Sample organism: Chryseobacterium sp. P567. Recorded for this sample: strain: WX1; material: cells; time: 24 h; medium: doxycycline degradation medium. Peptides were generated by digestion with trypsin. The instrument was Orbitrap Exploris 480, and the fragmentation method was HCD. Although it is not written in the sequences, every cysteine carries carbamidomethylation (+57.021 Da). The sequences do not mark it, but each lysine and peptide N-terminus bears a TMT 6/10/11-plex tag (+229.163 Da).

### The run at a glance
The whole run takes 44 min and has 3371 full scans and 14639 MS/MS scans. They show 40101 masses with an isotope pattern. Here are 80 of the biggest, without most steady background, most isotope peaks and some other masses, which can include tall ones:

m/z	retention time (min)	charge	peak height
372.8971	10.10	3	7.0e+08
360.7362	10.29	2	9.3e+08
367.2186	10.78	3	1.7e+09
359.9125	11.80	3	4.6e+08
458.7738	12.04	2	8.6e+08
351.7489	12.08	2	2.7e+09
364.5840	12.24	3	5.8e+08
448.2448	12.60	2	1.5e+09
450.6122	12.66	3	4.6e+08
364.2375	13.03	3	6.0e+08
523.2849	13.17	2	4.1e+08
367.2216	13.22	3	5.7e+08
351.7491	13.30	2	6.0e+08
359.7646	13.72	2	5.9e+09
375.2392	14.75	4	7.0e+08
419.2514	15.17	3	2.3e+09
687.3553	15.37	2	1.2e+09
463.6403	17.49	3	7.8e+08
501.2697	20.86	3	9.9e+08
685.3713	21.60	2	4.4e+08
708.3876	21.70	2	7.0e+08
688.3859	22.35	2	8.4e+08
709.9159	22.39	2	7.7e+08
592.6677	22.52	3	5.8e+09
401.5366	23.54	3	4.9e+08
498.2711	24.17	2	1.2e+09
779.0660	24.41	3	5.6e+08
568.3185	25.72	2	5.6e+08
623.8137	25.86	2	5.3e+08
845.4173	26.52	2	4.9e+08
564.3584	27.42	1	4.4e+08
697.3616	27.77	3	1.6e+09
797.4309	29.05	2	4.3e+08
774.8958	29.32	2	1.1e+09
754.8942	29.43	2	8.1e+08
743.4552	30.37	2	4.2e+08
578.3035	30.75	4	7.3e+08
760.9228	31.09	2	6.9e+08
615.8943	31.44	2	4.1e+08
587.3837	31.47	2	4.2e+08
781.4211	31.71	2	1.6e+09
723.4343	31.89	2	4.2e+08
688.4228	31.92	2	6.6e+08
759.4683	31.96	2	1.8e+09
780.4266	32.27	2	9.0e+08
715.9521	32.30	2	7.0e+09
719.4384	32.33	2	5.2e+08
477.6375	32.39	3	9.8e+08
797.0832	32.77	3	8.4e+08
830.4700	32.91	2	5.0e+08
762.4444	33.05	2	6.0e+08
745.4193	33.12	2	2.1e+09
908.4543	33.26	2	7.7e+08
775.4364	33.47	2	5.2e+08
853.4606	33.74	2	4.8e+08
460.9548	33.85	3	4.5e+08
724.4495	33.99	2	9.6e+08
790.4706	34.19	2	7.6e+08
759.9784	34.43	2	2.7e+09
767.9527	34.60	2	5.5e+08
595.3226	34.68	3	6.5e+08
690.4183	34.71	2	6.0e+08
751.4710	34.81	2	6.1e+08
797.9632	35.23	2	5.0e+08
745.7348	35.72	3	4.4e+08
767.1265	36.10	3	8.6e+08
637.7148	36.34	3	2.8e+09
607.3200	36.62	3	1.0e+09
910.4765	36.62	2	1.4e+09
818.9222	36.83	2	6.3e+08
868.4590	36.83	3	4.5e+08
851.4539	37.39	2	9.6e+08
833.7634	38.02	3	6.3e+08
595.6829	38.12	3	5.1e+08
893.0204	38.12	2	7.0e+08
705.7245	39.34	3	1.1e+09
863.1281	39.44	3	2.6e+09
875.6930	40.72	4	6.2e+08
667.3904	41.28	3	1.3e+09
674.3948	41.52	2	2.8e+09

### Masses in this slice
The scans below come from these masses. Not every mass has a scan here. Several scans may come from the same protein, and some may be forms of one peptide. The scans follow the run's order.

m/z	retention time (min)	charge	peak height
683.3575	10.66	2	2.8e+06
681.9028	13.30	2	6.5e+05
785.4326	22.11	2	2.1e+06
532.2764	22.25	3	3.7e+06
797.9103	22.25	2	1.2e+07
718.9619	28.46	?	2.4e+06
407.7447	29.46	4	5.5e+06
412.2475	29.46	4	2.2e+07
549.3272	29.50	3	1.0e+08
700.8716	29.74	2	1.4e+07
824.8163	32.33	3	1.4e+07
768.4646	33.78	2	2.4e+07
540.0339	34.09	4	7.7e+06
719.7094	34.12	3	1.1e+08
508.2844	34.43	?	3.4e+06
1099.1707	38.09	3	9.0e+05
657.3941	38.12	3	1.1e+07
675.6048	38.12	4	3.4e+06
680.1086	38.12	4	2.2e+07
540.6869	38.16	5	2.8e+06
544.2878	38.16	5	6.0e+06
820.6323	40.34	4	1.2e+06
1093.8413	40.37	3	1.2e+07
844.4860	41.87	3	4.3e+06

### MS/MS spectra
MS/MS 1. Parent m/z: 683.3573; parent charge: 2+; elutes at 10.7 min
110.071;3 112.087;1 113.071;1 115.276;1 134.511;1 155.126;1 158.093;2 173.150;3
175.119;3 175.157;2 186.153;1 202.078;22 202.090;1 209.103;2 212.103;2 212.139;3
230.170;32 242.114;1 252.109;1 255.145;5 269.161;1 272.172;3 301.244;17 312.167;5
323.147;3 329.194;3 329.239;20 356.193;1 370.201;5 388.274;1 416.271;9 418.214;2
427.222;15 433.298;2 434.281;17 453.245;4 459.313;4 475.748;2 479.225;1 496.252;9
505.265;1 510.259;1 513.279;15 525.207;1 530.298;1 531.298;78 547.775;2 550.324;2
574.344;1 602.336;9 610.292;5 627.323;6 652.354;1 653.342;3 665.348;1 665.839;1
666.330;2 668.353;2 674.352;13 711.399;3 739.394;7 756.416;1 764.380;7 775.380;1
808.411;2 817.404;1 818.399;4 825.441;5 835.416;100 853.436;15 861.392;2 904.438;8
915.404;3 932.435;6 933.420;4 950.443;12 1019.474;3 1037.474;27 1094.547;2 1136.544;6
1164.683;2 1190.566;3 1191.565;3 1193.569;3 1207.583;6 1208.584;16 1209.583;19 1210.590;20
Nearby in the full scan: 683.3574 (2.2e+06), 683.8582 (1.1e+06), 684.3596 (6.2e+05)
Explained peaks: {"110.07": "imm(H)", "112.09": "imm(R-NH3)", "158.09": "y1-NH3", "175.12": "y1", "209.10": "AH internal", "212.10": "NP internal", "230.17": "tag ion", "242.11": "PSG internal", "252.11": "HN internal", "255.15": "y2-NH3", "272.17": "y2", "301.24": "a1", "312.17": "y3-NH3", "323.15": "AHN internal", "329.19": "y3", "329.24": "b1", "370.20": "b5²⁺", "388.27": "a2", "416.27": "b2", "418.21": "y8²⁺", "427.22": "b6²⁺", "475.75": "b7²⁺", "496.25": "y5-NH3", "510.26": "b8-H2O²⁺", "513.28": "y5", "531.30": "b3", "547.78": "b9²⁺", "574.34": "a4", "602.34": "b4", "610.29": "y6-NH3", "627.32": "y6", "674.35": "precursor-H2O²⁺", "711.40": "a5", "739.39": "b5", "764.38": "y7", "817.40": "y8-H2O", "818.40": "y8-NH3", "825.44": "a6", "835.42": "y8", "853.44": "b6", "932.44": "y9-H2O", "933.42": "y9-NH3", "950.44": "y9", "1019.47": "y10-H2O", "1037.47": "y10", "1094.55": "b9"}
Possible peptides:
1. VSN(deam)AHNPSGPR [0.99]

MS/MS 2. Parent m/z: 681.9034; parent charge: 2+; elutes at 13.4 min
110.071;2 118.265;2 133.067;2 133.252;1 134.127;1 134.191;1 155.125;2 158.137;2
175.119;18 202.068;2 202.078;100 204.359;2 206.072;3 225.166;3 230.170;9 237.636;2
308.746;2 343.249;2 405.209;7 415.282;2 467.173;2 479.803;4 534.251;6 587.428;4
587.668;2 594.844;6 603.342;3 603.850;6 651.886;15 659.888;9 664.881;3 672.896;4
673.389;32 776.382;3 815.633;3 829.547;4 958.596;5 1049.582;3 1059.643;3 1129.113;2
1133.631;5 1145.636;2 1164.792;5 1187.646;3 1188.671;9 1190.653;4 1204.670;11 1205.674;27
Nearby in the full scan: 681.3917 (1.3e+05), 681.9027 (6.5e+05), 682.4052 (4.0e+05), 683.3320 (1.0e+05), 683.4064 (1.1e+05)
Explained peaks: {"175.12": "y1", "230.17": "tag ion", "405.21": "y3", "479.80": "b4²⁺", "534.25": "y4", "587.43": "b1", "594.84": "b6²⁺", "672.90": "precursor-H2O²⁺", "673.39": "precursor-NH3²⁺", "776.38": "y6", "829.55": "b3", "958.60": "b4", "1059.64": "b5"}
Possible peptides:
1. KIEETER [0.50]

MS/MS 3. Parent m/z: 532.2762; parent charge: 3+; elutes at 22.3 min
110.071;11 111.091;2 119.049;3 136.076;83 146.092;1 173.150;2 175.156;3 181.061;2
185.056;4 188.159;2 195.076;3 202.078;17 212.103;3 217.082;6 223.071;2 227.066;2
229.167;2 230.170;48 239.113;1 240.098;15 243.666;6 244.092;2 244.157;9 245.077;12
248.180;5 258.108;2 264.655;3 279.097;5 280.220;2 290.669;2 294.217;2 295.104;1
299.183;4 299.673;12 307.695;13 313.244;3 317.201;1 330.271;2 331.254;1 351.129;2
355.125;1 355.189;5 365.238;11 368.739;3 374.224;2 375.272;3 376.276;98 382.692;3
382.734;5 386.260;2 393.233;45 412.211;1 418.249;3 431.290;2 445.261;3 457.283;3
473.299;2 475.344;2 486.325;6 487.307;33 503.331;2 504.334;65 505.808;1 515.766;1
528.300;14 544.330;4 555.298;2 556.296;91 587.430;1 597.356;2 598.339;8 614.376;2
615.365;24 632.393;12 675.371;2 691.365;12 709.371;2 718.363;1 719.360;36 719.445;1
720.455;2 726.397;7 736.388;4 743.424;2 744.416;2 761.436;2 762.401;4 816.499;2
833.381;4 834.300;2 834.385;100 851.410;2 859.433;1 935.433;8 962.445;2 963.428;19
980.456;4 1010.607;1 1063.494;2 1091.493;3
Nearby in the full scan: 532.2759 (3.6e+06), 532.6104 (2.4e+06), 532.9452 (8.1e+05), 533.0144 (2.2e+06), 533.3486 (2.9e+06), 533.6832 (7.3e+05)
Explained peaks: {"136.08": "imm(Y)", "217.08": "DE-CO internal", "227.07": "DE-H2O internal", "230.17": "tag ion", "240.10": "EQ-H2O internal", "244.16": "y2-NH3²⁺", "245.08": "DE internal", "258.11": "EQ internal", "279.10": "YD internal", "365.24": "a1", "376.28": "y1", "393.23": "b1", "486.33": "y2-H2O", "487.31": "y2-NH3", "504.33": "y2", "528.30": "a2", "556.30": "b2", "615.37": "y3-NH3", "632.39": "y3", "691.37": "a3", "719.36": "b3", "743.42": "y4-H2O", "744.42": "y4-NH3", "761.44": "y4", "834.39": "b4", "859.43": "y5-NH3", "935.43": "a5", "963.43": "b5", "1063.49": "a6", "1091.49": "b6"}
Possible peptides:
1. YYYDEQQK [0.99]

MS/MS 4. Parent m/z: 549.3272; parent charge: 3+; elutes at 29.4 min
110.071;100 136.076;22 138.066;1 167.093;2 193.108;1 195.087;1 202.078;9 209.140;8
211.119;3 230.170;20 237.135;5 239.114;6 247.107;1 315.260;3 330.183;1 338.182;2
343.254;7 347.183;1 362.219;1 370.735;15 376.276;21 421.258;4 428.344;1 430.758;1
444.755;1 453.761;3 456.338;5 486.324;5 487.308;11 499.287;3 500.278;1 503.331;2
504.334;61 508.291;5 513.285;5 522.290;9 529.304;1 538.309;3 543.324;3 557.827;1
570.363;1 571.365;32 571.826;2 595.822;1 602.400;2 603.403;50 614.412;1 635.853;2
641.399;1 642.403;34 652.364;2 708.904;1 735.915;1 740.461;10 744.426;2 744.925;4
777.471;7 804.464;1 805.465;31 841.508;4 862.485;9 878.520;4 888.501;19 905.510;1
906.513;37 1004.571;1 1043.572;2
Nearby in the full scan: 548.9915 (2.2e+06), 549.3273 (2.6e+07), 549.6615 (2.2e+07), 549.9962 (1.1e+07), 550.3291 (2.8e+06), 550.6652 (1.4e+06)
Explained peaks: {"110.07": "imm(H)", "136.08": "imm(Y)", "209.14": "HV-CO internal", "211.12": "TH-CO internal", "230.17": "tag ion", "237.14": "HV internal", "239.11": "TH internal", "315.26": "a1", "338.18": "THV internal", "343.25": "b1", "362.22": "y4-NH3²⁺", "370.74": "y4²⁺", "376.28": "y1", "421.26": "y5²⁺", "428.34": "a2", "456.34": "b2", "486.32": "y2-H2O", "487.31": "y2-NH3", "504.33": "y2", "513.29": "b7-H2O²⁺", "522.29": "b7²⁺", "529.30": "y7-H2O²⁺", "538.31": "y7²⁺", "543.32": "precursor-H2O³⁺", "571.37": "b3", "571.83": "b8²⁺", "595.82": "y8²⁺", "603.40": "y3", "635.85": "b9²⁺", "642.40": "b4", "652.36": "y9²⁺", "740.46": "y4", "777.47": "a5", "805.47": "b5", "841.51": "y5", "878.52": "a6", "888.50": "b6-H2O", "906.51": "b6", "1004.57": "y6", "1043.57": "b7"}
Possible peptides:
1. LIDAYTHVQK [0.99]

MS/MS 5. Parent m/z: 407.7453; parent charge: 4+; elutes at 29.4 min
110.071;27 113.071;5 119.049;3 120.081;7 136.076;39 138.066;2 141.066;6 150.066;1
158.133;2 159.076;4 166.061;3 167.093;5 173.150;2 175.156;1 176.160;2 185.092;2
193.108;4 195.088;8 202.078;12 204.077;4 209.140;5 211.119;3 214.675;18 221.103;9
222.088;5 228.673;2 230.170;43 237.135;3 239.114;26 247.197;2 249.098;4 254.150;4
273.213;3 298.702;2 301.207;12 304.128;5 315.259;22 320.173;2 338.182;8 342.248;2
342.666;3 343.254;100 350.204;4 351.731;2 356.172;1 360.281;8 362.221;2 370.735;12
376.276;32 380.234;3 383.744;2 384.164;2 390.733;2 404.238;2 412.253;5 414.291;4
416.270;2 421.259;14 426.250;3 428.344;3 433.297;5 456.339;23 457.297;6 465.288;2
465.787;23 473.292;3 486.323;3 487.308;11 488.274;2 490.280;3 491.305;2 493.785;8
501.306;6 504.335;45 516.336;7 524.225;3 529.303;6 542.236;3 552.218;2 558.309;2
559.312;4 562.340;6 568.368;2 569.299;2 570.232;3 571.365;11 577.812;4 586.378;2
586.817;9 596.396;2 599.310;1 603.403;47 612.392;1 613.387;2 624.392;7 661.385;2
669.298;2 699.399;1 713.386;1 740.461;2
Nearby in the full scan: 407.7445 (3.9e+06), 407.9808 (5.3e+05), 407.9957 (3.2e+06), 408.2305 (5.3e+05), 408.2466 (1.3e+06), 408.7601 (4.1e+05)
Against scan 4, the neutral mass is about 18.01 Da lighter. Recurring here: scan 4's b1, b2, b3, y1, y2, y3, y4 and y4²⁺. Shifted by that mass, divided by the ion's charge: scan 4's y5²⁺ to 412.25, y7²⁺ to 529.30, y8²⁺ to 586.82.
Explained peaks: {"110.07": "imm(H)", "136.08": "imm(Y)", "193.11": "T(-h2o)H-CO internal", "209.14": "HV-CO internal", "221.10": "T(-h2o)H internal", "230.17": "tag ion", "237.14": "HV internal", "315.26": "a1", "320.17": "T(-h2o)HV internal", "343.25": "b1", "362.22": "y4-NH3²⁺", "370.74": "y4²⁺", "376.28": "y1", "384.16": "YT(-h2o)H internal", "412.25": "y5²⁺", "428.34": "a2", "456.34": "b2", "486.32": "y2-H2O", "487.31": "y2-NH3", "493.79": "y6²⁺", "504.34": "y2", "529.30": "y7²⁺", "571.37": "b3", "577.81": "y8-H2O²⁺", "586.38": "y3-NH3", "586.82": "y8²⁺", "603.40": "y3", "624.39": "b4-H2O", "740.46": "y4"}
Possible peptides:
1. LIDAYT(-h2o)HVQK [0.85]

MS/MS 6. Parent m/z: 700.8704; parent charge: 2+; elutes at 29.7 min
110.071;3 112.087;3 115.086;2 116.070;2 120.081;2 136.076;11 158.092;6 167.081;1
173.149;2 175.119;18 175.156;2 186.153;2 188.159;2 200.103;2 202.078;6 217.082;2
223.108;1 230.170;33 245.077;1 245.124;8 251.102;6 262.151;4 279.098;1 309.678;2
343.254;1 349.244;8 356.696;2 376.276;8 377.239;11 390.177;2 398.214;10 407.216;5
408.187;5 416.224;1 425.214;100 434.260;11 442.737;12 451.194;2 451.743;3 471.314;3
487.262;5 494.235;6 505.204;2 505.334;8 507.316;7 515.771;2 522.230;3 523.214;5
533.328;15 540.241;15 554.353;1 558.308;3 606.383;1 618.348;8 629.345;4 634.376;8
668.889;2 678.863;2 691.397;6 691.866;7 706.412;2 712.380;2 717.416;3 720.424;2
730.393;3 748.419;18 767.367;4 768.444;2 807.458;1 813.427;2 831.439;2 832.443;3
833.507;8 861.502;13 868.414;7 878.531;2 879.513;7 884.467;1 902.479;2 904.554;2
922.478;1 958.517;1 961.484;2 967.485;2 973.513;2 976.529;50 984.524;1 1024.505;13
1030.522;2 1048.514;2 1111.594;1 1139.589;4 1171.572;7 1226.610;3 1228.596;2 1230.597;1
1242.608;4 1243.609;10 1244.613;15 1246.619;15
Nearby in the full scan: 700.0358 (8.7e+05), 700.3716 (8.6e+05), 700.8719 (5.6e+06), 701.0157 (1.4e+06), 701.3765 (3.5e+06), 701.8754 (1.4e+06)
Explained peaks: {"112.09": "imm(R-NH3)", "120.08": "imm(F)", "136.08": "imm(Y)", "158.09": "y1-NH3", "175.12": "y1", "223.11": "YS-CO internal", "230.17": "tag ion", "245.12": "y2-NH3", "251.10": "YS internal", "262.15": "y2", "279.10": "N(deam)Y internal", "349.24": "a1", "377.24": "b1", "408.19": "y3-NH3", "425.21": "y3", "434.26": "b2", "505.33": "a3", "522.23": "y4-H2O", "523.21": "y4-NH3", "533.33": "b3", "540.24": "y4", "606.38": "a4", "634.38": "b4", "691.40": "b5", "691.87": "precursor-H2O²⁺", "720.42": "a6", "748.42": "b6", "767.37": "y7", "833.51": "a7", "861.50": "b7", "868.41": "y8", "958.52": "b8-H2O", "967.49": "y9", "976.53": "b8", "1024.51": "y10", "1111.59": "a9", "1139.59": "b9"}
Possible peptides:
1. FGVTGGLN(deam)YSR [0.99]

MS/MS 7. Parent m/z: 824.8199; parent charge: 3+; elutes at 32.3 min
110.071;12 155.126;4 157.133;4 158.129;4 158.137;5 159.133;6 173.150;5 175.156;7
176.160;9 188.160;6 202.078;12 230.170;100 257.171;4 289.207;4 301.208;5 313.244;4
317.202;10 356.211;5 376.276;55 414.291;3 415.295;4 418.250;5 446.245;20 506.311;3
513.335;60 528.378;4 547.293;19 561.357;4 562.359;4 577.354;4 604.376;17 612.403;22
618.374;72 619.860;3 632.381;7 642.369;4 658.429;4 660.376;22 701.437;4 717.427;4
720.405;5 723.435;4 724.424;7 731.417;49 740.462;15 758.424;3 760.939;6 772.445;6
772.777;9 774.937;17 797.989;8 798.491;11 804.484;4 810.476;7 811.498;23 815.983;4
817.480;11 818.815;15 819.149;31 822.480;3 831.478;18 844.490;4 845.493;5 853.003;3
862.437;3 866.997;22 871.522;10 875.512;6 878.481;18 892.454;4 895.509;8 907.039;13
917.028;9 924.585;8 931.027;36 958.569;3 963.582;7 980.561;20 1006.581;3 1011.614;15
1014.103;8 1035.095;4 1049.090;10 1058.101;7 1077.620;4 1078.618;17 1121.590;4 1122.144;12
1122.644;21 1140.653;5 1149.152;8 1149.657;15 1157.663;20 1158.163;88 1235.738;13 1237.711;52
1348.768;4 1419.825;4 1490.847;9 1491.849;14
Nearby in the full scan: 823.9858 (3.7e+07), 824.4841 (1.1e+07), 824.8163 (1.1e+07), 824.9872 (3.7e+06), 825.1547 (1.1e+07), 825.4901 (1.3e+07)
Explained peaks: {"110.07": "imm(H)", "230.17": "tag ion", "257.17": "y2²⁺", "289.21": "a1", "317.20": "b1", "376.28": "y1", "418.25": "a2", "446.25": "b2", "506.31": "y7²⁺", "513.34": "y2", "547.29": "b3", "612.40": "y3", "618.37": "b7²⁺", "632.38": "a4", "642.37": "b4-H2O", "660.38": "b4", "723.44": "y4-NH3", "731.42": "b5", "740.46": "y4", "774.94": "b10²⁺", "797.99": "y10²⁺", "798.49": "y10²⁺ iso1", "811.50": "y5", "818.82": "precursor-H2O³⁺", "819.15": "precursor-NH3³⁺", "822.48": "b11-H2O²⁺", "831.48": "b11²⁺", "867.00": "b12²⁺", "871.52": "y11²⁺", "878.48": "b6", "907.04": "y12²⁺", "924.59": "y6", "931.03": "b13²⁺", "963.58": "y13²⁺", "980.56": "b14²⁺", "1011.61": "y7", "1014.10": "y14²⁺", "1049.09": "b15²⁺", "1078.62": "y15²⁺", "1122.64": "y8-H2O", "1140.65": "y8", "1235.74": "b7", "1237.71": "y9"}
Possible peptides:
1. SETIAFKPESLAQVHK [0.99]

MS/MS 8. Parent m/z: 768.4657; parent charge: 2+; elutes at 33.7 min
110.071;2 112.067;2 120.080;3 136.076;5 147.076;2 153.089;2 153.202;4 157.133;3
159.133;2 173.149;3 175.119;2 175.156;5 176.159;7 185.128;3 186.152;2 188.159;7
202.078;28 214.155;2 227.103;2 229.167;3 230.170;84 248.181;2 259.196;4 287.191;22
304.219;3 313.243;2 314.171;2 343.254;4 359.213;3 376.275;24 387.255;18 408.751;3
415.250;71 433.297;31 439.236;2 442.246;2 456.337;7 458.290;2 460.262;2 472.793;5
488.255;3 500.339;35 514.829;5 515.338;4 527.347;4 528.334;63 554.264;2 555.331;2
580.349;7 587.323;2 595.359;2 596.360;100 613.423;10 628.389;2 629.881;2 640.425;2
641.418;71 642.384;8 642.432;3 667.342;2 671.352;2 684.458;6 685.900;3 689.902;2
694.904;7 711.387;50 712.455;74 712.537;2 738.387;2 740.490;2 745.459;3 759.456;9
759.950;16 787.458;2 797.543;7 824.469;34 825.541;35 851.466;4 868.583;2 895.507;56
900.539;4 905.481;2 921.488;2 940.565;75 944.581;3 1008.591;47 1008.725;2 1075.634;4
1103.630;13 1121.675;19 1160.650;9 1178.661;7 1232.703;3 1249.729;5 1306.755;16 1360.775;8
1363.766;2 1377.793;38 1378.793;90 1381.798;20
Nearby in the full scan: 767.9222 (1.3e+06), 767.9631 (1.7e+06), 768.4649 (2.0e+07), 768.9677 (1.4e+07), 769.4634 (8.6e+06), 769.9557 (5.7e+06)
Explained peaks: {"136.08": "imm(Y)", "157.13": "LA-CO internal", "185.13": "LA internal", "230.17": "tag ion", "259.20": "a1", "287.19": "b1", "376.28": "y1", "387.26": "a2", "415.25": "b2", "433.30": "y2", "500.34": "a3", "528.33": "b3", "596.36": "y3", "613.42": "a4", "641.42": "b4", "684.46": "a5", "711.39": "y4", "712.46": "b5", "759.46": "precursor-H2O²⁺", "759.95": "precursor-NH3²⁺", "797.54": "a6", "824.47": "y5", "825.54": "b6", "895.51": "y6", "940.57": "b7", "1008.59": "y7", "1075.63": "a8", "1103.63": "b8", "1121.68": "y8", "1160.65": "b9", "1232.70": "y9-NH3", "1249.73": "y9"}
Possible peptides:
1. GQILAIDYGK [0.99]

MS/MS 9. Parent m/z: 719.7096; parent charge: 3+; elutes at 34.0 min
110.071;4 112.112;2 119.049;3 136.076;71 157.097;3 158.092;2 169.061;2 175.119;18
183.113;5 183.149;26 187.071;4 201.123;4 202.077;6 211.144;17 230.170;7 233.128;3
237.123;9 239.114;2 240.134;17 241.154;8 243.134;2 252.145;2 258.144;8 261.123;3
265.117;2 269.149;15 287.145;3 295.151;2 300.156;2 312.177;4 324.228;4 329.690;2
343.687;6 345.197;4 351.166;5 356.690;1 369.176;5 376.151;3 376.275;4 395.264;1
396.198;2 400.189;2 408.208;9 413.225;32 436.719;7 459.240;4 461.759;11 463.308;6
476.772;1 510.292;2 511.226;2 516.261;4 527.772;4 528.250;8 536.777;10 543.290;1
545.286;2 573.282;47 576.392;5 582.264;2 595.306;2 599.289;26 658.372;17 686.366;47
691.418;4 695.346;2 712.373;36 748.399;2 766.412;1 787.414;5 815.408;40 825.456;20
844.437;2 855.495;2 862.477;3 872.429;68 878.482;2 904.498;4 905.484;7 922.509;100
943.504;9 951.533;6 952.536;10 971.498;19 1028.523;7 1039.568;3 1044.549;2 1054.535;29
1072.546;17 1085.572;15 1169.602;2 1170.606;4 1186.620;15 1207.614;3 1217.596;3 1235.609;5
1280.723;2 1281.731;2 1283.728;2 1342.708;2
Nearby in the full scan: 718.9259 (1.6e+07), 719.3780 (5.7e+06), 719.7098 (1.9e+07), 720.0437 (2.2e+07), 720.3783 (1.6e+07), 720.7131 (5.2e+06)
Explained peaks: {"110.07": "imm(H)", "136.08": "imm(Y)", "157.10": "GV internal", "158.09": "y1-NH3", "169.06": "EG-H2O internal", "175.12": "y1", "183.11": "VT-H2O internal", "183.15": "PL-CO internal", "187.07": "EG internal", "201.12": "VT internal", "211.14": "PL internal", "230.17": "tag ion", "233.13": "YP-CO internal", "237.12": "TY-CO internal", "239.11": "TH internal", "240.13": "GVT-H2O internal", "243.13": "IE internal", "258.14": "GVT internal", "261.12": "YP internal", "265.12": "TY internal", "295.15": "y2-NH3", "300.16": "GIE internal", "312.18": "y2", "324.23": "PLL internal", "345.20": "b1", "356.69": "y6²⁺", "395.26": "PLLA internal", "396.20": "y3-NH3", "413.23": "y3", "459.24": "b2", "461.76": "y8²⁺", "510.29": "PLLAD internal", "511.23": "y4-NH3", "516.26": "b3", "528.25": "y4", "543.29": "y9²⁺", "545.29": "a4", "573.28": "b4", "582.26": "y5-NH3", "599.29": "y5", "658.37": "a5", "686.37": "b5", "695.35": "y6-NH3", "712.37": "y6", "787.41": "a6", "815.41": "b6", "825.46": "y7", "844.44": "a7", "872.43": "b7", "904.50": "y8-H2O", "905.48": "y8-NH3", "922.51": "y8", "943.50": "a8", "971.50": "b8", "1044.55": "a9", "1054.54": "b9-H2O", "1072.55": "b9", "1085.57": "y9", "1169.60": "y10-NH3", "1186.62": "y10", "1207.61": "a10", "1217.60": "b10-H2O", "1235.61": "b10", "1342.71": "y12"}
Possible peptides:
1. DNGGIEGVTYPLLADTHR [0.99]

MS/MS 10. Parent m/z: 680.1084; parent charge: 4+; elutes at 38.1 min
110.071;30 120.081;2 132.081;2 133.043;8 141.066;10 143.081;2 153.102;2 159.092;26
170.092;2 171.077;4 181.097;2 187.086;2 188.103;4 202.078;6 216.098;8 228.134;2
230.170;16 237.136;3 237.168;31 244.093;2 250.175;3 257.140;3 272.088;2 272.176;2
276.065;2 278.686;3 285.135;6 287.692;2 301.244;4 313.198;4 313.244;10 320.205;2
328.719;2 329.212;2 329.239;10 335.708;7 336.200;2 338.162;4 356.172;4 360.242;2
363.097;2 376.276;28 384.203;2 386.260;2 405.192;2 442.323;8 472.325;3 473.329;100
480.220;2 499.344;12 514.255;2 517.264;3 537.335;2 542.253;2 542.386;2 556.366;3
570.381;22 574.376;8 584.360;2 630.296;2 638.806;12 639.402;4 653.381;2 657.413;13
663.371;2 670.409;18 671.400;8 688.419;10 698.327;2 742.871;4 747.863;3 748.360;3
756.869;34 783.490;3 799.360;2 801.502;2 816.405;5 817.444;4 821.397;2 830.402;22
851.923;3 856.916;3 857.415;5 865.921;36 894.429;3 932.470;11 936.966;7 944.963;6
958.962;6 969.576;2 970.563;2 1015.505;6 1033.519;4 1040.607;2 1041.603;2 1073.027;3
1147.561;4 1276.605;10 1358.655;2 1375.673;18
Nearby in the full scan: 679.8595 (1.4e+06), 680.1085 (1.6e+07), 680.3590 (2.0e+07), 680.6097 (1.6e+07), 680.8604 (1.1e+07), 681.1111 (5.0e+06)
Explained peaks: {"110.07": "imm(H)", "120.08": "imm(F)", "133.04": "imm(C(cam))", "159.09": "imm(W)", "188.10": "TN-CO internal", "216.10": "TN internal", "228.13": "LN internal", "230.17": "tag ion", "237.14": "VH internal", "237.17": "y2²⁺", "244.09": "NE internal", "257.14": "HF-CO internal", "276.07": "CD internal", "278.69": "y3-H2O²⁺", "285.14": "HF internal", "287.69": "y3²⁺", "301.24": "a1", "329.24": "b1", "335.71": "y4-H2O²⁺", "336.20": "y4-NH3²⁺", "356.17": "HFA internal", "363.10": "SCD internal", "376.28": "y1", "384.20": "VHF internal", "405.19": "FAW internal", "442.32": "b2", "473.33": "y2", "480.22": "NEVH internal", "499.34": "b3", "542.25": "HFAW internal", "542.39": "a4", "556.37": "y3-H2O", "570.38": "b4", "574.38": "y3", "639.40": "b5-H2O", "657.41": "b5", "670.41": "y4-H2O", "688.42": "y4", "747.86": "b12-H2O²⁺", "748.36": "b12-NH3²⁺", "756.87": "b12²⁺", "783.49": "y5-H2O", "801.50": "y5", "817.44": "b6", "821.40": "b13-H2O²⁺", "830.40": "b13²⁺", "856.92": "b14-H2O²⁺", "857.42": "b14-NH3²⁺", "865.92": "b14²⁺", "932.47": "b7", "958.96": "b15²⁺", "969.58": "y6-H2O", "970.56": "y6-NH3", "1015.51": "b16²⁺", "1033.52": "b8", "1040.61": "y7-H2O", "1041.60": "y7-H2O iso1", "1147.56": "b9", "1276.61": "b10", "1358.66": "b11-NH3", "1375.67": "b11"}
Possible peptides:
1. VIGASCDTNEVHFAWLNTPK [0.99]

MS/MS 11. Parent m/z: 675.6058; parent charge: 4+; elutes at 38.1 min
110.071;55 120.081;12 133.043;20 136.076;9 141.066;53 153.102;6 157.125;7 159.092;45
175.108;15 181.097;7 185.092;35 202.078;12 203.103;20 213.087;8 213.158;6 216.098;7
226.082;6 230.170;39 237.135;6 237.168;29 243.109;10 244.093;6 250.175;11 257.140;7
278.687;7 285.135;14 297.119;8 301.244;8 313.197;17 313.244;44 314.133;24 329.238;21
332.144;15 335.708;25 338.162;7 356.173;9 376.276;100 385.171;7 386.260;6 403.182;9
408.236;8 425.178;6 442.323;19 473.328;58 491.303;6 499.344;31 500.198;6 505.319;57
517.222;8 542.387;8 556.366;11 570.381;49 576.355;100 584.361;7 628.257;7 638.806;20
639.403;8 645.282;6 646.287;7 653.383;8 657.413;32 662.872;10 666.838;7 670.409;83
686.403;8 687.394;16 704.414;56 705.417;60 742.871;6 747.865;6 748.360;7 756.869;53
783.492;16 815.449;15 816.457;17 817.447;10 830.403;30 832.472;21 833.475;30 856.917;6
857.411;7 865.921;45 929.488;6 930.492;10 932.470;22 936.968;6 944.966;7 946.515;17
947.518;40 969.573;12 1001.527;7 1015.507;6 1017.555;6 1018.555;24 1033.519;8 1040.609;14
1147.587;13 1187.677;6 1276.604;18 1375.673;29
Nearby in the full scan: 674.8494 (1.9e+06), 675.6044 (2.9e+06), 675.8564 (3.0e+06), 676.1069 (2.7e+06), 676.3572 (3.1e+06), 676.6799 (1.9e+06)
Against scan 10, this peptide measures about 18.01 Da lighter. Recurring here: scan 10's b11, b12²⁺, b13²⁺, b14²⁺, b16²⁺, y1, y2 and y2²⁺. Moved by the same mass, divided by the ion's charge: that scan's y3 to 556.37, y3²⁺ to 278.69, y4 to 670.41, y5 to 783.49.
Explained peaks: {"110.07": "imm(H)", "120.08": "imm(F)", "133.04": "imm(C(cam))", "153.10": "T(-h2o)P-CO internal", "159.09": "imm(W)", "181.10": "T(-h2o)P internal", "216.10": "TN internal", "226.08": "NE-H2O internal", "230.17": "tag ion", "237.14": "VH internal", "237.17": "y2²⁺", "244.09": "NE internal", "257.14": "HF-CO internal", "278.69": "y3²⁺", "285.14": "HF internal", "301.24": "a1", "329.24": "b1", "335.71": "y4²⁺", "356.17": "HFA internal", "376.28": "y1", "442.32": "b2", "473.33": "y2", "499.34": "b3", "542.39": "a4", "556.37": "y3", "570.38": "b4", "639.40": "b5-H2O", "653.38": "y4-NH3", "657.41": "b5", "662.87": "y9²⁺", "670.41": "y4", "747.87": "b12-H2O²⁺", "748.36": "b12-NH3²⁺", "756.87": "b12²⁺", "783.49": "y5", "817.45": "b6", "830.40": "b13²⁺", "856.92": "b14-H2O²⁺", "857.41": "b14-NH3²⁺", "865.92": "b14²⁺", "932.47": "b7", "969.57": "y6", "1015.51": "b16²⁺", "1033.52": "b8", "1040.61": "y7", "1187.68": "y8", "1276.60": "b10", "1375.67": "b11"}
Possible peptides:
1. VIGASCDTNEVHFAWLNT(-h2o)PK [0.90]

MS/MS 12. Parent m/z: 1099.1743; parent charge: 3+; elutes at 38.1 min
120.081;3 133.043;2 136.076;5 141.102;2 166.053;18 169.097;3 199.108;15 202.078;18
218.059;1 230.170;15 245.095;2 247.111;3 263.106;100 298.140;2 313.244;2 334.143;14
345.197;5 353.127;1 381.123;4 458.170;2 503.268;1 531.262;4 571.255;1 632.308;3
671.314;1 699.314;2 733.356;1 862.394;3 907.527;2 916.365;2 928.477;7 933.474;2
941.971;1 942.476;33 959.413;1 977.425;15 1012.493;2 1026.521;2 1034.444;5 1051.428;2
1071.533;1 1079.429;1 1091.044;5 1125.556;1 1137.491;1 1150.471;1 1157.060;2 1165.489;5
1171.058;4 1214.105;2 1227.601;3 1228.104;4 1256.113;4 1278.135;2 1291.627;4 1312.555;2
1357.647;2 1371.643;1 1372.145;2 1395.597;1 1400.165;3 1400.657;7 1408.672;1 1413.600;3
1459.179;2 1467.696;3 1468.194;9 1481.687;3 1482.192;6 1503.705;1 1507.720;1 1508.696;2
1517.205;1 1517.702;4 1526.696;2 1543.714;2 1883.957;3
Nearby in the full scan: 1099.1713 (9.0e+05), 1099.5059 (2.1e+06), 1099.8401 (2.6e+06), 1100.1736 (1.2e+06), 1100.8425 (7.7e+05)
Explained peaks: {"120.08": "imm(F)", "133.04": "imm(C(cam))", "136.08": "imm(Y)", "141.10": "PA-CO internal", "166.05": "y1", "169.10": "PA internal", "199.11": "y2-CH4SO", "218.06": "CG internal", "230.17": "tag ion", "245.10": "y2-H2O", "263.11": "y2", "298.14": "PAE internal", "334.14": "y3", "345.20": "b1", "381.12": "CGY internal", "458.17": "PAEC internal", "503.27": "a3", "531.26": "b3", "571.26": "PAECL internal", "632.31": "b4", "733.36": "b5", "862.39": "b6", "933.47": "b13-H2O²⁺", "942.48": "b13²⁺", "959.41": "b7-H2O", "977.43": "b7", "1026.52": "b15²⁺", "1034.44": "b8", "1051.43": "y10-CH4SO", "1091.04": "b16²⁺", "1137.49": "a9", "1165.49": "b9", "1171.06": "b17²⁺", "1227.60": "b18²⁺", "1228.10": "b18²⁺ iso1", "1256.11": "b19²⁺", "1291.63": "b20²⁺", "1312.56": "b10", "1371.64": "b21²⁺", "1372.15": "b21²⁺ iso1", "1395.60": "b11-H2O", "1400.17": "b22²⁺", "1400.66": "b22²⁺ iso1", "1413.60": "b11", "1481.69": "b23²⁺", "1482.19": "b23²⁺ iso1", "1517.21": "b24²⁺", "1517.70": "b24²⁺ iso1", "1526.70": "b12", "1883.96": "b13"}
Possible peptides:
1. DGETTEDGMFTLKPAECLGACGYAPM(ox) [0.99]

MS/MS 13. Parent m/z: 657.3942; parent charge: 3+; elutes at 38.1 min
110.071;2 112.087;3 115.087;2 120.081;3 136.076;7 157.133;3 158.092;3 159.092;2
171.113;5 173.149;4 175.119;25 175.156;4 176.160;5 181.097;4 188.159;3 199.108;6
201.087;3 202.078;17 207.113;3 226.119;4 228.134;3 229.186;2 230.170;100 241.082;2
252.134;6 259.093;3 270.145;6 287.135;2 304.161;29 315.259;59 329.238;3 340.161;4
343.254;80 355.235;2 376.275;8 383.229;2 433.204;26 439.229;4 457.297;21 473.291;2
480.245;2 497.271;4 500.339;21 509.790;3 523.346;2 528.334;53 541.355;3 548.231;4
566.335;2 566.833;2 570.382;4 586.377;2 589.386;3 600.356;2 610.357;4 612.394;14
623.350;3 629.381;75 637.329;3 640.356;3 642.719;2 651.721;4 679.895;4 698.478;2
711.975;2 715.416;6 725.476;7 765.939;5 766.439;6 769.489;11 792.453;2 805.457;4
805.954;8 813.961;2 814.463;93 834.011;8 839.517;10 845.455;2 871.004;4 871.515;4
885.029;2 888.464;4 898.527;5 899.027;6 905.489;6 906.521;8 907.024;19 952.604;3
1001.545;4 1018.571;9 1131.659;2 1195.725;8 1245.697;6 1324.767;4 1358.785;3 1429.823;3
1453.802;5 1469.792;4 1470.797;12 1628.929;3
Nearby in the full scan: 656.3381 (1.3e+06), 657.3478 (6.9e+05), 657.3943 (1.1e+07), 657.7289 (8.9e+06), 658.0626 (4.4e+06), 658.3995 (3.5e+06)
Explained peaks: {"112.09": "imm(R-NH3)", "158.09": "y1-NH3", "171.11": "PT-CO internal", "175.12": "y1", "181.10": "PT-H2O internal", "199.11": "PT internal", "228.13": "LN internal", "230.17": "tag ion", "241.08": "EE-H2O internal", "252.13": "PTA-H2O internal", "259.09": "EE internal", "270.15": "PTA internal", "287.14": "y2-NH3", "304.16": "y2", "315.26": "a1", "343.25": "b1", "383.23": "PTAL internal", "433.20": "y3", "473.29": "KD internal", "497.27": "PTALN internal", "509.79": "y6²⁺", "523.35": "b3-H2O", "541.36": "b3", "548.23": "y4", "566.34": "y7²⁺", "566.83": "y7²⁺ iso1", "586.38": "IKD internal", "610.36": "PTALNI internal", "612.39": "b4", "623.35": "y8²⁺", "651.72": "precursor-NH3³⁺", "679.90": "y9²⁺", "698.48": "NIIK internal", "711.98": "b9²⁺", "715.42": "y10²⁺", "725.48": "b5", "765.94": "y11²⁺", "766.44": "y11²⁺ iso1", "769.49": "b10²⁺", "805.46": "y12-H2O²⁺", "805.95": "y12-NH3²⁺", "814.46": "y12²⁺", "834.01": "b11²⁺", "839.52": "b6", "888.46": "y5-NH3", "898.53": "b12²⁺", "899.03": "b12²⁺ iso1", "905.49": "y5", "952.60": "b7", "1001.55": "y6-NH3", "1018.57": "y6", "1131.66": "y7", "1245.70": "y8", "1358.79": "y9", "1429.82": "y10"}
Possible peptides:
1. IPTALNIIKDEER [0.99]

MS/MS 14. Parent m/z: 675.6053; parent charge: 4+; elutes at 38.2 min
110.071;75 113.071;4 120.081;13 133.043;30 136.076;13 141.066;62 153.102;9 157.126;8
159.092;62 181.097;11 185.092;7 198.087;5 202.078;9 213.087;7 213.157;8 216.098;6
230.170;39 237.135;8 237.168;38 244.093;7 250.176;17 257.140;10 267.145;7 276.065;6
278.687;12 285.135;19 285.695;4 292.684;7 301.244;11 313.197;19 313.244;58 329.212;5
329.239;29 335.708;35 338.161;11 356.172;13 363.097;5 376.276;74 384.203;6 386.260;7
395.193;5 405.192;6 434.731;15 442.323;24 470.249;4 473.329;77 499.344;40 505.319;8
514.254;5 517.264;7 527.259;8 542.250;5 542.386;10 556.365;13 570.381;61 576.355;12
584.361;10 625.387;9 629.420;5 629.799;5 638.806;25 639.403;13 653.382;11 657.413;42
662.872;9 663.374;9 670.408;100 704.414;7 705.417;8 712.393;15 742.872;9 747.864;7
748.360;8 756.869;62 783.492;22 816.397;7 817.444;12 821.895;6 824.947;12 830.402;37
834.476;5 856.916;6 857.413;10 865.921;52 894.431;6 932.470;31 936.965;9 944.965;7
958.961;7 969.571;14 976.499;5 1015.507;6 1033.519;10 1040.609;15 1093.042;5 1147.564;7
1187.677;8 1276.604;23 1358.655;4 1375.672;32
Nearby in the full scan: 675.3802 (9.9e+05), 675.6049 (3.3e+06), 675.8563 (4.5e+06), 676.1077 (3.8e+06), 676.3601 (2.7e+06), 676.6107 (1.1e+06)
The same precursor as scan 11 and at about the same time. Shared peaks include scan 11's y3²⁺, y4, y4²⁺, y5, y6, y7, y8 and y9²⁺.
Explained peaks: {"110.07": "imm(H)", "120.08": "imm(F)", "133.04": "imm(C(cam))", "153.10": "T(-h2o)P-CO internal", "159.09": "imm(W)", "181.10": "T(-h2o)P internal", "198.09": "NT(-h2o) internal", "216.10": "TN internal", "230.17": "tag ion", "237.14": "VH internal", "237.17": "y2²⁺", "244.09": "NE internal", "257.14": "HF-CO internal", "276.07": "CD internal", "278.69": "y3²⁺", "285.14": "HF internal", "301.24": "a1", "329.24": "b1", "335.71": "y4²⁺", "356.17": "HFA internal", "363.10": "SCD internal", "376.28": "y1", "384.20": "VHF internal", "405.19": "FAW internal", "442.32": "b2", "473.33": "y2", "499.34": "b3", "542.25": "HFAW internal", "542.39": "a4", "556.37": "y3", "570.38": "b4", "629.42": "a5", "639.40": "b5-H2O", "653.38": "y4-NH3", "657.41": "b5", "662.87": "y9²⁺", "663.37": "y9²⁺ iso1", "670.41": "y4", "747.86": "b12-H2O²⁺", "748.36": "b12-NH3²⁺", "756.87": "b12²⁺", "783.49": "y5", "817.44": "b6", "821.90": "b13-NH3²⁺", "824.95": "y12-H2O²⁺", "830.40": "b13²⁺", "856.92": "b14-H2O²⁺", "857.41": "b14-NH3²⁺", "865.92": "b14²⁺", "932.47": "b7", "958.96": "b15²⁺", "969.57": "y6", "1015.51": "b16²⁺", "1033.52": "b8", "1040.61": "y7", "1147.56": "b9", "1187.68": "y8", "1276.60": "b10", "1358.66": "b11-NH3", "1375.67": "b11"}
Possible peptides:
1. VIGASCDTNEVHFAWLNT(-h2o)PK [0.90]

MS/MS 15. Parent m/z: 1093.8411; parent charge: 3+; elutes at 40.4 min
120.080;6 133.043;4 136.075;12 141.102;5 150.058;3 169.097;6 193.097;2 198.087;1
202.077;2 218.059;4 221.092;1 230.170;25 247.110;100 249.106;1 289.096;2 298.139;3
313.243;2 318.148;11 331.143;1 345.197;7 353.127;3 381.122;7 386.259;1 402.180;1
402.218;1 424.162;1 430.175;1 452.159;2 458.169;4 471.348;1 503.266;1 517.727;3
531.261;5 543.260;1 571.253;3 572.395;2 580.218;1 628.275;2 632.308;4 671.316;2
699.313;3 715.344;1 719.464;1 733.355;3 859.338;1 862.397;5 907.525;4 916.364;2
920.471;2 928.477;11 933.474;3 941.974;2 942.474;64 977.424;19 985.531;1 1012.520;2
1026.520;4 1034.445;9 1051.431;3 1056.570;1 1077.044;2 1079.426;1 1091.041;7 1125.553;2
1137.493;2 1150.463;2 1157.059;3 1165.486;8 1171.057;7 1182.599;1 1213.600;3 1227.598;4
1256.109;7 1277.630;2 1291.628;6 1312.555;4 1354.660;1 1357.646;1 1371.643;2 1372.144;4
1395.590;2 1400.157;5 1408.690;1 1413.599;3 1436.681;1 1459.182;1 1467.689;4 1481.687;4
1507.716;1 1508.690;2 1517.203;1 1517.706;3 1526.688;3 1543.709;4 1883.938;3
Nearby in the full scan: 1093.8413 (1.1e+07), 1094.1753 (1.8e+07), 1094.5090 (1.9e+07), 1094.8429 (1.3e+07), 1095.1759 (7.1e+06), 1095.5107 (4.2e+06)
Against scan 12, this peptide measures about 16.00 Da lighter. Recurring here: that scan's b17²⁺, b18²⁺, b19²⁺, b20²⁺, b21²⁺, b22²⁺, b23²⁺ and b24²⁺. Shifted by that mass: that scan's y1 to 150.06, y2 to 247.11, y3 to 318.15.
Explained peaks: {"120.08": "imm(F)", "133.04": "imm(C(cam))", "136.08": "imm(Y)", "141.10": "PA-CO internal", "150.06": "y1", "169.10": "PA internal", "193.10": "GY-CO internal", "218.06": "CG internal", "221.09": "GY internal", "230.17": "tag ion", "247.11": "y2", "289.10": "GAC internal", "298.14": "PAE internal", "318.15": "y3", "331.14": "CLG internal", "345.20": "b1", "381.12": "CGY internal", "402.18": "CLGA internal", "402.22": "b2", "452.16": "ACGY internal", "458.17": "PAEC internal", "471.35": "LK internal", "503.27": "a3", "531.26": "b3", "571.25": "PAECL internal", "572.40": "TLK internal", "628.28": "PAECLG internal", "632.31": "b4", "715.34": "b5-H2O", "719.46": "FTLK internal", "733.36": "b5", "862.40": "b6", "933.47": "b13-H2O²⁺", "942.47": "b13²⁺", "977.42": "b7", "1026.52": "b15²⁺", "1034.45": "b8", "1091.04": "b16²⁺", "1137.49": "a9", "1165.49": "b9", "1171.06": "b17²⁺", "1227.60": "b18²⁺", "1256.11": "b19²⁺", "1291.63": "b20²⁺", "1312.56": "b10", "1371.64": "b21²⁺", "1372.14": "b21²⁺ iso1", "1395.59": "b11-H2O", "1400.16": "b22²⁺", "1413.60": "b11", "1481.69": "b23²⁺", "1517.20": "b24²⁺", "1517.71": "b24²⁺ iso1", "1526.69": "b12", "1883.94": "b13"}
Possible peptides:
1. DGETTEDGMFTLKPAECLGACGYAPM [0.99]

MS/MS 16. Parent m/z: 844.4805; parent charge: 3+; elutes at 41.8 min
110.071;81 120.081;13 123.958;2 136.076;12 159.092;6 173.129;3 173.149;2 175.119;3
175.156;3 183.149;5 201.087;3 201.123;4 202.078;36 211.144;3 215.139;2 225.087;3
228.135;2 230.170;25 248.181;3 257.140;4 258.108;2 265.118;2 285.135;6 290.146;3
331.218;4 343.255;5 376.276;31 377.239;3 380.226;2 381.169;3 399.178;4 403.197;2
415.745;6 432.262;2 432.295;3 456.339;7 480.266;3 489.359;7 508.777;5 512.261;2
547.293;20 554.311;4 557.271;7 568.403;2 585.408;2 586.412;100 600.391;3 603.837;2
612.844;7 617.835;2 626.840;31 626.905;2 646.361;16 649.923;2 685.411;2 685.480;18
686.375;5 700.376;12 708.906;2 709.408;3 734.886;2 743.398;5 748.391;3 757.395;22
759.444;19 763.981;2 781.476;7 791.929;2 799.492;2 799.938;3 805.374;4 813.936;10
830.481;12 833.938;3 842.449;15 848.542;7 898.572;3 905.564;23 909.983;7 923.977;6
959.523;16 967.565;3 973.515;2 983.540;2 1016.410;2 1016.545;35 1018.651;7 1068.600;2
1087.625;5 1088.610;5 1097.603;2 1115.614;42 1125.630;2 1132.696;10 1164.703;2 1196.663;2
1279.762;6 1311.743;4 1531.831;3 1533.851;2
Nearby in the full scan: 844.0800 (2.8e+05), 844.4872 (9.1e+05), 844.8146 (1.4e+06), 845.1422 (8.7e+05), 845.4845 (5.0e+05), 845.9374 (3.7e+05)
Explained peaks: {"110.07": "imm(H)", "120.08": "imm(F)", "136.08": "imm(Y)", "183.15": "PL-CO internal", "201.09": "AE internal", "211.14": "PL internal", "228.14": "NL internal", "230.17": "tag ion", "257.14": "HF-CO internal", "258.11": "AEG internal", "285.14": "HF internal", "331.22": "b1", "376.28": "y1", "399.18": "HFN internal", "432.26": "b2", "489.36": "y2", "512.26": "HFNL internal", "547.29": "b3", "568.40": "y3-H2O", "586.41": "y3", "617.84": "b10-H2O²⁺", "626.84": "b10²⁺", "646.36": "b4", "685.48": "y4", "700.38": "b11²⁺", "708.91": "y10²⁺", "709.41": "y10²⁺ iso1", "748.39": "b12-H2O²⁺", "757.40": "b12²⁺", "759.44": "b5", "813.94": "b13²⁺", "830.48": "b6", "833.94": "b14-NH3²⁺", "842.45": "b14²⁺", "848.54": "y5", "905.56": "y6", "923.98": "b15²⁺", "959.52": "b7", "973.52": "b16²⁺", "1016.55": "b8", "1018.65": "y7", "1087.63": "a9", "1097.60": "b9-H2O", "1115.61": "b9", "1132.70": "y8", "1279.76": "y9"}
Possible peptides:
1. TTDVLAEGVHFNLGYVPLK [0.99]

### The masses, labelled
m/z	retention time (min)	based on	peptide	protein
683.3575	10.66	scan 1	VSN(deam)AHNPSGPR	PorT family protein (A0A411DJL2)
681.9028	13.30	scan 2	KIEETER (uncertain)	SMC family ATPase (A0A411DPD4), if the peptide is right
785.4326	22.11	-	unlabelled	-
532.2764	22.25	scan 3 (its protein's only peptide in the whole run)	YYYDEQQK	DUF4294 domain-containing protein (A0A411DTA9) (rests on one peptide)
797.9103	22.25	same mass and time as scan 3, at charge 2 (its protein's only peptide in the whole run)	YYYDEQQK	DUF4294 domain-containing protein (A0A411DTA9) (rests on one peptide)
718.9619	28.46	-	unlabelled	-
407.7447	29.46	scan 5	LIDAYT(-h2o)HVQK	Thioredoxin peroxidase (A0A1Z3VZB8)
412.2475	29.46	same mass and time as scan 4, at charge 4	LIDAYTHVQK	Thioredoxin peroxidase (A0A1Z3VZB8)
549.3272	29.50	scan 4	LIDAYTHVQK	Thioredoxin peroxidase (A0A1Z3VZB8)
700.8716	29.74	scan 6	FGVTGGLN(deam)YSR	PorT family protein (A0A411DJL2)
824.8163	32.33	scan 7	SETIAFKPESLAQVHK	NAD(P)H-dependent oxidoreductase subunit E (A0A411DPP5)
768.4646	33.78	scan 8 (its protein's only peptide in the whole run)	GQILAIDYGK	ruvX (rests on one peptide)
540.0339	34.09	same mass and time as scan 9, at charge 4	DNGGIEGVTYPLLADTHR	Thioredoxin peroxidase (A0A1Z3VZB8)
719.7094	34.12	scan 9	DNGGIEGVTYPLLADTHR	Thioredoxin peroxidase (A0A1Z3VZB8)
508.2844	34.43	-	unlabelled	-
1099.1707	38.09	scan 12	DGETTEDGMFTLKPAECLGACGYAPM(ox)	NAD(P)H-dependent oxidoreductase subunit E (A0A411DPP5)
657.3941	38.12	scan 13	IPTALNIIKDEER	SMC family ATPase (A0A411DPD4)
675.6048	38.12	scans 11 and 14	VIGASCDTNEVHFAWLNT(-h2o)PK	Thioredoxin peroxidase (A0A1Z3VZB8)
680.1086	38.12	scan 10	VIGASCDTNEVHFAWLNTPK	Thioredoxin peroxidase (A0A1Z3VZB8)
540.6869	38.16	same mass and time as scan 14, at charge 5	VIGASCDTNEVHFAWLNT(-h2o)PK	Thioredoxin peroxidase (A0A1Z3VZB8)
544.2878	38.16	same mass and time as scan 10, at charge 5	VIGASCDTNEVHFAWLNTPK	Thioredoxin peroxidase (A0A1Z3VZB8)
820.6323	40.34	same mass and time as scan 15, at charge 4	DGETTEDGMFTLKPAECLGACGYAPM	NAD(P)H-dependent oxidoreductase subunit E (A0A411DPP5)
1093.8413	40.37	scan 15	DGETTEDGMFTLKPAECLGACGYAPM	NAD(P)H-dependent oxidoreductase subunit E (A0A411DPP5)
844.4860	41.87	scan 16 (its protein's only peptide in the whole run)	TTDVLAEGVHFNLGYVPLK	thiL (rests on one peptide)

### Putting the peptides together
- Scans 1 and 6: 2 peptides of PorT family protein (EU348_04925, A0A411DJL2, Chryseobacterium indologenes). These scans cover residues 27-48 of its 223 residues.
- Scans 4, 5, 9, 10, 11 and 14: 3 peptides of Thioredoxin peroxidase (EG352_01650, A0A1Z3VZB8, Chryseobacterium indologenes). These scans cover residues 72-109 and 171-180 of its 210 residues.
- Scans 7, 12 and 15: 2 peptides of NAD(P)H-dependent oxidoreductase subunit E (EU348_14195, A0A411DPP5, Chryseobacterium indologenes). These scans cover residues 2-17 and 113-138 of its 169 residues.